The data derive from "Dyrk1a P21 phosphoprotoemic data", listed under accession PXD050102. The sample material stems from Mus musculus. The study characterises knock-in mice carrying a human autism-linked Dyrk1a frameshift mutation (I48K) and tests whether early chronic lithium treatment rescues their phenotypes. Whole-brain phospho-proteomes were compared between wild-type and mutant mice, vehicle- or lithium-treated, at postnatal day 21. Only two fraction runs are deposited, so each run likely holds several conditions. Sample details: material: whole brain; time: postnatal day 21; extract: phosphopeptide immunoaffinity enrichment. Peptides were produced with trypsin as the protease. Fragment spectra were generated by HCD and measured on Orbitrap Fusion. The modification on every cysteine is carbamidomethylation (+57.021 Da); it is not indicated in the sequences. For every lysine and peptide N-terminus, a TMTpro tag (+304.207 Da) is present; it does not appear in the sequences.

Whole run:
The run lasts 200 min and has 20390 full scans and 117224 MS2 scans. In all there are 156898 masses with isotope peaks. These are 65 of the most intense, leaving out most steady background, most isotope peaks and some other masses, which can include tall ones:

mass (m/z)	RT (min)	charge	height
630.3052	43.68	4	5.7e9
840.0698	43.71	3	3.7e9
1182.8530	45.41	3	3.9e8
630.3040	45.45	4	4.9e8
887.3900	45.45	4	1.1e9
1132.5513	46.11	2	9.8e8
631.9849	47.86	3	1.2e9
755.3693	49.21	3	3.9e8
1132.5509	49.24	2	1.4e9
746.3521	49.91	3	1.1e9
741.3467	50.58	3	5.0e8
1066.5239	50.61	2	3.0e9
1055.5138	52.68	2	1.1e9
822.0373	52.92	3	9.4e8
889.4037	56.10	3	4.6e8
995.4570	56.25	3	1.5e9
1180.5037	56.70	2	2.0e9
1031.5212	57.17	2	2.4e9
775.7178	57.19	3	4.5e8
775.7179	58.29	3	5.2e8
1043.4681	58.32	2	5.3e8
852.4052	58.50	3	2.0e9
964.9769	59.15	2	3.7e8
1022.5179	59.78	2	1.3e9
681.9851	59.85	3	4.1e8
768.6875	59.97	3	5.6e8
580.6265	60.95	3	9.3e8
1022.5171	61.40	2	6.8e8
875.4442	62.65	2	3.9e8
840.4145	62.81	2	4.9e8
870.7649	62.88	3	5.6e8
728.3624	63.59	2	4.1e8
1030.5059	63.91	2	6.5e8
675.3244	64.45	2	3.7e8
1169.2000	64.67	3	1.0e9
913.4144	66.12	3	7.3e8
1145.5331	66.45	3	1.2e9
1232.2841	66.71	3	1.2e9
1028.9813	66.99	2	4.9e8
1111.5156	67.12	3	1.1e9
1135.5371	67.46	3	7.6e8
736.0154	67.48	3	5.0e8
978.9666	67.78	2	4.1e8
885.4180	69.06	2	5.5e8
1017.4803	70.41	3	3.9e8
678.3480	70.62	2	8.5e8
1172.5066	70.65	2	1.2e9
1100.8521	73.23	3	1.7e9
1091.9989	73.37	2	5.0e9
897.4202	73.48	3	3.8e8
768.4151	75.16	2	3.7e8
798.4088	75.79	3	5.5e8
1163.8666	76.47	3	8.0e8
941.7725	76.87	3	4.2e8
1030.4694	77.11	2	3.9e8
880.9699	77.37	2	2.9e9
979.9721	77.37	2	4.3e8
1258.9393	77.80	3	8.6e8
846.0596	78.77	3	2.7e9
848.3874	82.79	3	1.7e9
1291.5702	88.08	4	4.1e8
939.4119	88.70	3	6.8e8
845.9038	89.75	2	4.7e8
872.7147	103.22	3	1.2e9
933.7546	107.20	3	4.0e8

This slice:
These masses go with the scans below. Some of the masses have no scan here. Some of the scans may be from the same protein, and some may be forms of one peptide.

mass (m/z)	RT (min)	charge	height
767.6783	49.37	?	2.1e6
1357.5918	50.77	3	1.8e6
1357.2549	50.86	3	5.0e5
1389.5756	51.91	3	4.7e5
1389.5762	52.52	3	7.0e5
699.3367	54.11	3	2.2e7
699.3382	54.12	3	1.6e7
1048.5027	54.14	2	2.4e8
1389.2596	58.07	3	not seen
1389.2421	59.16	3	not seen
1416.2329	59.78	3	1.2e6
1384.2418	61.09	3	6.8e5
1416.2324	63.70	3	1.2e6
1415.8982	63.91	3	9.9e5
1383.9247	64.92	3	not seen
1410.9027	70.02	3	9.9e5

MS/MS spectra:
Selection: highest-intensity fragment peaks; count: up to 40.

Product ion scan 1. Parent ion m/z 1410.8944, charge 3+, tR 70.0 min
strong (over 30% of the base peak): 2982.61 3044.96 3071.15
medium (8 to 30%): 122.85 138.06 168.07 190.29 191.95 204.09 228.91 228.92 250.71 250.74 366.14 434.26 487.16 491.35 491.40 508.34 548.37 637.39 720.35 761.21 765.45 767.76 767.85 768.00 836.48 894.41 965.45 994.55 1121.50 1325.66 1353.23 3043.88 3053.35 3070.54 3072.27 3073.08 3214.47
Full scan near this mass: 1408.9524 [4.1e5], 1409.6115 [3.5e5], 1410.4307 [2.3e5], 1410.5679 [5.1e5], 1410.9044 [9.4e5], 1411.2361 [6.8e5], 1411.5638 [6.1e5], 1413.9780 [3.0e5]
Matched peaks: y2 (508.34) | y3 (637.39) | y4 (765.45) | y5 (836.48) | y7 (994.55) | y10 (1325.66) | b1 (434.26) | b5 (720.35) | b7 (894.41) | b8 (965.45) | b10-98 (1121.50)
Peptide candidates:
* EGGGDSSASS(ph)PTEEEQEQGEMS(ph)ACSDEGTAQEGK via the M+1 peak - weak
* EGGGDSSASS(ph)PT(ph)EEEQEQGEMSACSDEGTAQEGK via the M+1 peak - very weak
* EGGGDSSAS(ph)SPTEEEQEQGEMS(ph)ACSDEGTAQEGK via the M+1 peak - very weak
* EGGGDSSAS(ph)SPT(ph)EEEQEQGEMSACSDEGTAQEGK via the M+1 peak - very weak
These differ only in where the modification sits.
Source protein: MARCKS-related protein (Marcksl1, P28667), if the peptide is right

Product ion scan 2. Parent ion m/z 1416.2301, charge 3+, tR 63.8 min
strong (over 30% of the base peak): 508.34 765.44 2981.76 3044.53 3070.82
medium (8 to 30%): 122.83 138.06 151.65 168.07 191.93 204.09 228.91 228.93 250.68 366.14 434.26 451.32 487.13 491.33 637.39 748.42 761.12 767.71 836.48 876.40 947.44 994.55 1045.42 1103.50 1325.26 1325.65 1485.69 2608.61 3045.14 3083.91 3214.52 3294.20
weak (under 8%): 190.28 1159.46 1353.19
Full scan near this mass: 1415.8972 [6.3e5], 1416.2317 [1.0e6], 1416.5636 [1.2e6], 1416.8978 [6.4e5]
Matched peaks: y1 (451.32) | y2 (508.34) | y3 (637.39) | y4 (765.44) | y5 (836.48) | y7 (994.55) | y10 (1325.65) | y11 (1485.69) | b1 (434.26) | b8 (1045.42) | y4-17 (748.42) | b7-98 (876.40) | b8-98 (947.44)
Peptide candidates:
* EGGGDS(ph)SASS(ph)PTEEEQEQGEM(ox)SACSDEGTAQEGK via the M+1 peak - weak
* EGGGDSS(ph)ASS(ph)PTEEEQEQGEM(ox)SACSDEGTAQEGK via the M+1 peak - very weak
* EGGGDS(ph)SAS(ph)SPTEEEQEQGEM(ox)SACSDEGTAQEGK via the M+1 peak - very weak
* EGGGDS(ph)SASSPTEEEQEQGEM(ox)S(ph)ACSDEGTAQEGK via the M+1 peak - very weak
These differ only in where the modification sits.
Source protein: MARCKS-related protein (Marcksl1, P28667), if the peptide is right

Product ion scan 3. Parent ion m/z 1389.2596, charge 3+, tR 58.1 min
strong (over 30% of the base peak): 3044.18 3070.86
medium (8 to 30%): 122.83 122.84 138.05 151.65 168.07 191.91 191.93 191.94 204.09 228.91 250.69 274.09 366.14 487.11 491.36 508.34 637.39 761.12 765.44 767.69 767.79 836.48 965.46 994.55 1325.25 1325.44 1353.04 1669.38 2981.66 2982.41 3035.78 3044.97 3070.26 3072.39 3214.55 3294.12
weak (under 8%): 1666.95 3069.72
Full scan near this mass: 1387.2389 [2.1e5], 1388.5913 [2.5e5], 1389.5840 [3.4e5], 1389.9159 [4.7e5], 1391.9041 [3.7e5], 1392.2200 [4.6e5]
Matched peaks: y2 (508.34) | y3 (637.39) | y4 (765.44) | y5 (836.48) | y7 (994.55) | b8 (965.46)
Peptide candidates:
* EGGGDSSASS(ph)PTEEEQEQGEM(ox)SACSDEGTAQEGK - very weak
* EGGGDSSAS(ph)SPTEEEQEQGEM(ox)SACSDEGTAQEGK - very weak
These differ only in where the modification sits.
Source protein: MARCKS-related protein (Marcksl1, P28667), if the peptide is right

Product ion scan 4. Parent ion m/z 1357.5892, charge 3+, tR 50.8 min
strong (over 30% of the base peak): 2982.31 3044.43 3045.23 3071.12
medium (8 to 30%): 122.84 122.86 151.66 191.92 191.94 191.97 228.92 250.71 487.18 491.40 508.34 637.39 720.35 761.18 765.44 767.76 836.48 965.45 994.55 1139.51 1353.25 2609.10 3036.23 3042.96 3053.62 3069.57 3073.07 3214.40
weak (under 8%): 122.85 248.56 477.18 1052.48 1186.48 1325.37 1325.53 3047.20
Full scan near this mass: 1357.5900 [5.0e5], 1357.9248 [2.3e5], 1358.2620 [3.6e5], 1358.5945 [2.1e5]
Matched peaks: y2 (508.34) | y3 (637.39) | y4 (765.44) | y5 (836.48) | y7 (994.55) | b5 (720.35) | b8 (965.45) | b9 (1052.48) | b10 (1139.51)
Peptide candidates:
* EGGGDSSASSPTEEEQEQGEMSACSDEGTAQEGK via the M+1 peak - moderate
Source protein: MARCKS-related protein (Marcksl1, P28667), if the peptide is right

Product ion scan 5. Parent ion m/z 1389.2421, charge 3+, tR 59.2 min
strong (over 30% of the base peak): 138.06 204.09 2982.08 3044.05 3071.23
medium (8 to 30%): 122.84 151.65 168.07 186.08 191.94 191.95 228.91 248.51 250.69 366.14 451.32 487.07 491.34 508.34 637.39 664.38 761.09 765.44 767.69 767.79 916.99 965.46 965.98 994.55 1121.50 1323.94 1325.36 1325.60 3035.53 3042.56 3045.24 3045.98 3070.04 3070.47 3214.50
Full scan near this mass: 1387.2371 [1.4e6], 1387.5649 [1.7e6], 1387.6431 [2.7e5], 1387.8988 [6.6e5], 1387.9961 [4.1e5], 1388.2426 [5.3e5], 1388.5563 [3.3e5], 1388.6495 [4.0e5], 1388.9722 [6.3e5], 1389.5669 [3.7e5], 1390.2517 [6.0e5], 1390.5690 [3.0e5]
Matched peaks: y1 (451.32) | y2 (508.34) | y3 (637.39) | y4 (765.44) | y7 (994.55) | b8 (965.46) | b10-98 (1121.50)
Peptide candidates:
* EGGGDSSASS(ph)PTEEEQEQGEM(ox)SACSDEGTAQEGK - very weak
* EGGGDSSAS(ph)SPTEEEQEQGEM(ox)SACSDEGTAQEGK - very weak
* EGGGDSSASSPTEEEQEQGEM(ox)SACS(ph)DEGTAQEGK - very weak
These differ only in where the modification sits.
Source protein: MARCKS-related protein (Marcksl1, P28667), if the peptide is right

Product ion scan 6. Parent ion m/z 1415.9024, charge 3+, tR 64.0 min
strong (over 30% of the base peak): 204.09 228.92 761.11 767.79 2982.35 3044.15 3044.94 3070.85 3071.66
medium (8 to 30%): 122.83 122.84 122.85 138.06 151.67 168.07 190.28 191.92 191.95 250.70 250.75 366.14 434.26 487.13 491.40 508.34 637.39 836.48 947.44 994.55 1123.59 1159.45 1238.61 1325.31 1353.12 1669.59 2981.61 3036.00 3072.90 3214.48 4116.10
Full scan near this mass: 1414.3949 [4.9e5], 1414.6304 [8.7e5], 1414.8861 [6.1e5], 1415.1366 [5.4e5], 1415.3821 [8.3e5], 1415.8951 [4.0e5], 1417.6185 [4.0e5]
Matched peaks: y2 (508.34) | y3 (637.39) | y5 (836.48) | y7 (994.55) | y8 (1123.59) | y9 (1238.61) | b1 (434.26) | b8-98 (947.44)
Peptide candidates:
* EGGGDS(ph)SASS(ph)PTEEEQEQGEM(ox)SACSDEGTAQEGK - very weak
* EGGGDSS(ph)ASS(ph)PTEEEQEQGEM(ox)SACSDEGTAQEGK - very weak
These differ only in where the modification sits.
Source protein: MARCKS-related protein (Marcksl1, P28667), if the peptide is right

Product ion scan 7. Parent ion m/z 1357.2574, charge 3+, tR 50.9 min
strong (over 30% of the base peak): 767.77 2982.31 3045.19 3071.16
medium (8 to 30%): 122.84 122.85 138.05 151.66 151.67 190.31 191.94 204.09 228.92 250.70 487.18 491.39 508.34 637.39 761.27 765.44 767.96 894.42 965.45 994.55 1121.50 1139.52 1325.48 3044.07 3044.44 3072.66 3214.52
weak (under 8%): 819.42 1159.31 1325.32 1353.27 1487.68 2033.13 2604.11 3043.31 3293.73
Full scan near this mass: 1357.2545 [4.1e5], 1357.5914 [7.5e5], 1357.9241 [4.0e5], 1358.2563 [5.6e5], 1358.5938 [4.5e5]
Matched peaks: y2 (508.34) | y3 (637.39) | y4 (765.44) | y7 (994.55) | y21 (2604.11) | b7 (894.42) | b8 (965.45) | b10 (1139.52) | b10-18 (1121.50)
Peptide candidates:
* EGGGDSSASSPTEEEQEQGEMSACSDEGTAQEGK - weak
Source protein: MARCKS-related protein (Marcksl1, P28667), if the peptide is right

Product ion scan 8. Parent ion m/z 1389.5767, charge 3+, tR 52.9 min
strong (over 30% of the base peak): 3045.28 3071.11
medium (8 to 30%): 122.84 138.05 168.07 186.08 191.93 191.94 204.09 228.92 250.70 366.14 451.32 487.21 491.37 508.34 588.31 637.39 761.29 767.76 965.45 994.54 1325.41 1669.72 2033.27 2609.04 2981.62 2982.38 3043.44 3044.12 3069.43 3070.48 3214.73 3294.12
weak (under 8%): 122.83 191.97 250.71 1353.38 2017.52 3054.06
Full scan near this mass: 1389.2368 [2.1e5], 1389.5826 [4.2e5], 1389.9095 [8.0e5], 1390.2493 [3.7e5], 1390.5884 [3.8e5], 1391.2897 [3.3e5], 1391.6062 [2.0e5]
Matched peaks: y1 (451.32) | y2 (508.34) | y3 (637.39) | y7 (994.54) | b8 (965.45)
Peptide candidates:
* EGGGDSSASS(ph)PTEEEQEQGEM(ox)SACSDEGTAQEGK via the M+1 peak - very weak
* EGGGDSSAS(ph)SPTEEEQEQGEM(ox)SACSDEGTAQEGK via the M+1 peak - very weak
These differ only in where the modification sits.
Source protein: MARCKS-related protein (Marcksl1, P28667), if the peptide is right

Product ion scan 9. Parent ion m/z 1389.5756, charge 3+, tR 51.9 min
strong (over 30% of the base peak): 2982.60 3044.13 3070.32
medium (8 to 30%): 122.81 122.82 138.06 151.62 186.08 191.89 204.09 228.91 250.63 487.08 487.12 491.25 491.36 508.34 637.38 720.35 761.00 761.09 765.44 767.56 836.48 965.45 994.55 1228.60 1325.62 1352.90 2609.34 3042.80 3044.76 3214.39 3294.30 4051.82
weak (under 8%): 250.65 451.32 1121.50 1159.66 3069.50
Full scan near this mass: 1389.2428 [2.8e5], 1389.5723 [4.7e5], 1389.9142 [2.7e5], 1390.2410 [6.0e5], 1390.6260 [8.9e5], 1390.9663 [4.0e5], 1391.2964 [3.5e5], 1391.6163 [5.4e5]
Matched peaks: y1 (451.32) | y2 (508.34) | y3 (637.38) | y4 (765.44) | y5 (836.48) | y7 (994.55) | b5 (720.35) | b8 (965.45) | b10-98 (1121.50)
Peptide candidates:
* EGGGDSSASS(ph)PTEEEQEQGEM(ox)SACSDEGTAQEGK via the M+1 peak - weak
* EGGGDSSAS(ph)SPTEEEQEQGEM(ox)SACSDEGTAQEGK via the M+1 peak - very weak
* EGGGDSSASSPTEEEQEQGEM(ox)SACS(ph)DEGTAQEGK via the M+1 peak - very weak
These differ only in where the modification sits.
Source protein: MARCKS-related protein (Marcksl1, P28667), if the peptide is right

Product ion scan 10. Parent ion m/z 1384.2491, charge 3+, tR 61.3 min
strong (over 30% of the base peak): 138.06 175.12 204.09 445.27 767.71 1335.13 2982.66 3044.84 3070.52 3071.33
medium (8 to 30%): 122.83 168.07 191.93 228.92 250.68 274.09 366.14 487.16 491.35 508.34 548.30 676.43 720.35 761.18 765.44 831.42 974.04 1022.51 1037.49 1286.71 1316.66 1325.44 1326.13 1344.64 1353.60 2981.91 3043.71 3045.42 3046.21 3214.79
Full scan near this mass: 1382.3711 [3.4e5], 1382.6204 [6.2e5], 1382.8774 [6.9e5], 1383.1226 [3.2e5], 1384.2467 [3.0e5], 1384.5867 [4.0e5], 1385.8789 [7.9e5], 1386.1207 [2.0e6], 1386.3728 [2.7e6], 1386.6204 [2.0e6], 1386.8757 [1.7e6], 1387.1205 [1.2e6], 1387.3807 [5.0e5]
Matched peaks: y2 (508.34) | y4 (765.44) | b3 (548.30) | b5 (720.35)
Peptide candidates:
* EGGGDSSASS(ph)PTEEEQEQGEMSACSDEGTAQEGK via the M+1 peak - very weak
* EGGGDS(ph)SASSPTEEEQEQGEMSACSDEGTAQEGK via the M+1 peak - very weak
* EGGGDSS(ph)ASSPTEEEQEQGEMSACSDEGTAQEGK via the M+1 peak - very weak
* EGGGDSSAS(ph)SPTEEEQEQGEMSACSDEGTAQEGK via the M+1 peak - very weak
These differ only in where the modification sits.
Source protein: MARCKS-related protein (Marcksl1, P28667), if the peptide is right

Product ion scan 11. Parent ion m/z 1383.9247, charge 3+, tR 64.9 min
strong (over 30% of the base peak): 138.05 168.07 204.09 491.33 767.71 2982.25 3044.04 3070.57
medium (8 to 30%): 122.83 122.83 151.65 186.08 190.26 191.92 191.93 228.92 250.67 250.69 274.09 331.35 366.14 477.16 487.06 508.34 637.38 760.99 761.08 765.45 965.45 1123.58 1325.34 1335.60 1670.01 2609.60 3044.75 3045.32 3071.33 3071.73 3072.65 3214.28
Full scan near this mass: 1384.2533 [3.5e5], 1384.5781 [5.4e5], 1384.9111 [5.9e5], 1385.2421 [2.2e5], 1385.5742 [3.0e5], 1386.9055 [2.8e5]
Matched peaks: y2 (508.34) | y3 (637.38) | y4 (765.45) | y8 (1123.58) | b8 (965.45)
Peptide candidates:
* EGGGDSSASS(ph)PTEEEQEQGEMSACSDEGTAQEGK - weak
* EGGGDSSAS(ph)SPTEEEQEQGEMSACSDEGTAQEGK - very weak
These differ only in where the modification sits.
Source protein: MARCKS-related protein (Marcksl1, P28667), if the peptide is right

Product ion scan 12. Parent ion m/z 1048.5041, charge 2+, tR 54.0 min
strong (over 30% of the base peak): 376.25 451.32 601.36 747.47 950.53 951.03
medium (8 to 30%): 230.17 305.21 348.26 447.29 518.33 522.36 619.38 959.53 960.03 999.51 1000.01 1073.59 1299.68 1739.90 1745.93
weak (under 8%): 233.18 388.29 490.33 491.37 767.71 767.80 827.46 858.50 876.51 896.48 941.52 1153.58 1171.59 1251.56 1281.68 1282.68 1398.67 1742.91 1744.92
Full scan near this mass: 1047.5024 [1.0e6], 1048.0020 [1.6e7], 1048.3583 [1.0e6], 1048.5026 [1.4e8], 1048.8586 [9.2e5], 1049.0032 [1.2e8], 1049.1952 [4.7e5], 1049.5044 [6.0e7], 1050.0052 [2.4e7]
Matched peaks: y1 (451.32) | y2 (522.36) | y4 (747.47) | y5 (876.51) | b1 (376.25) | b2 (447.29) | b3 (518.33) | y5-18 (858.50) | y7-98 (1073.59) | y9-98 (1299.68) | b4-98 (601.36) | b6-98 (827.46) | b9-98 (1251.56) | a1 (348.26) | a3 (490.33) | prec-98^2 (999.51) | whole tag (305.21) | prec-98^2+i (1000.01)
Peptide candidates:
* AAAT(ph)PES(ph)QEPQAK - very strong
Source protein: MARCKS-related protein (Marcksl1, P28667)

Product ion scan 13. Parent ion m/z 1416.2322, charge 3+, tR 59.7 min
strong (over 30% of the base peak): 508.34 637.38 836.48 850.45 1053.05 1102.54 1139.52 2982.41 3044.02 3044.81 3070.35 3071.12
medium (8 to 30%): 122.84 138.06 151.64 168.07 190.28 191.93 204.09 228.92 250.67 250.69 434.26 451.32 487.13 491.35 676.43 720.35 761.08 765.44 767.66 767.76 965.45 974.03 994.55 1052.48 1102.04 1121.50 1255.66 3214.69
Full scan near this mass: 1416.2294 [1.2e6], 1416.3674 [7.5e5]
Matched peaks: y1 (451.32) | y2 (508.34) | y3 (637.38) | y4 (765.44) | y5 (836.48) | y7 (994.55) | b1 (434.26) | b5 (720.35) | b8 (965.45) | b9 (1052.48) | b10 (1139.52) | b10-18 (1121.50)
Peptide candidates:
* EGGGDSSASSPTEEEQEQGEM(ox)S(ph)ACS(ph)DEGTAQEGK via the M+1 peak - very weak
* EGGGDSSASSPT(ph)EEEQEQGEM(ox)SACS(ph)DEGTAQEGK via the M+1 peak - very weak
* EGGGDSSASSPT(ph)EEEQEQGEM(ox)S(ph)ACSDEGTAQEGK via the M+1 peak - very weak
* EGGGDSSASS(ph)PTEEEQEQGEM(ox)SACS(ph)DEGTAQEGK via the M+1 peak - very weak
These differ only in where the modification sits.
Source protein: MARCKS-related protein (Marcksl1, P28667), if the peptide is right

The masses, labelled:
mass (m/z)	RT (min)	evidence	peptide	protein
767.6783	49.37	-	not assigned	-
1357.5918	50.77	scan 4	EGGGDSSASSPTEEEQEQGEMSACSDEGTAQEGK via the M+1 peak (uncertain)	Marcksl1, if the peptide is right
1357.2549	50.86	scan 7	EGGGDSSASSPTEEEQEQGEMSACSDEGTAQEGK (uncertain)	Marcksl1, if the peptide is right
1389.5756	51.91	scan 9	EGGGDSSASS(ph)PTEEEQEQGEM(ox)SACSDEGTAQEGK via the M+1 peak (uncertain)	Marcksl1, if the peptide is right
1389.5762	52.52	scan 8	EGGGDSSASS(ph)PTEEEQEQGEM(ox)SACSDEGTAQEGK via the M+1 peak (only a guess)	Marcksl1, if the peptide is right
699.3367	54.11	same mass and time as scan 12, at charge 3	AAAT(ph)PES(ph)QEPQAK	Marcksl1
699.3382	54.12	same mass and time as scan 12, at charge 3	AAAT(ph)PES(ph)QEPQAK	Marcksl1
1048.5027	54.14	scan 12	AAAT(ph)PES(ph)QEPQAK	Marcksl1
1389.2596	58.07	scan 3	EGGGDSSASS(ph)PTEEEQEQGEM(ox)SACSDEGTAQEGK (only a guess)	Marcksl1, if the peptide is right
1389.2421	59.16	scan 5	EGGGDSSASS(ph)PTEEEQEQGEM(ox)SACSDEGTAQEGK (only a guess)	Marcksl1, if the peptide is right
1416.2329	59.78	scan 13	EGGGDSSASSPTEEEQEQGEM(ox)S(ph)ACS(ph)DEGTAQEGK via the M+1 peak (only a guess)	Marcksl1, if the peptide is right
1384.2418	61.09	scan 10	EGGGDSSASS(ph)PTEEEQEQGEMSACSDEGTAQEGK via the M+1 peak (only a guess)	Marcksl1, if the peptide is right
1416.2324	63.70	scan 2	EGGGDS(ph)SASS(ph)PTEEEQEQGEM(ox)SACSDEGTAQEGK via the M+1 peak (only a guess)	Marcksl1, if the peptide is right
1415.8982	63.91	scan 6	EGGGDS(ph)SASS(ph)PTEEEQEQGEM(ox)SACSDEGTAQEGK (only a guess)	Marcksl1, if the peptide is right
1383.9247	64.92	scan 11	EGGGDSSASS(ph)PTEEEQEQGEMSACSDEGTAQEGK (only a guess)	Marcksl1, if the peptide is right
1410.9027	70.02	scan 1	EGGGDSSASS(ph)PTEEEQEQGEMS(ph)ACSDEGTAQEGK via the M+1 peak (only a guess)	Marcksl1, if the peptide is right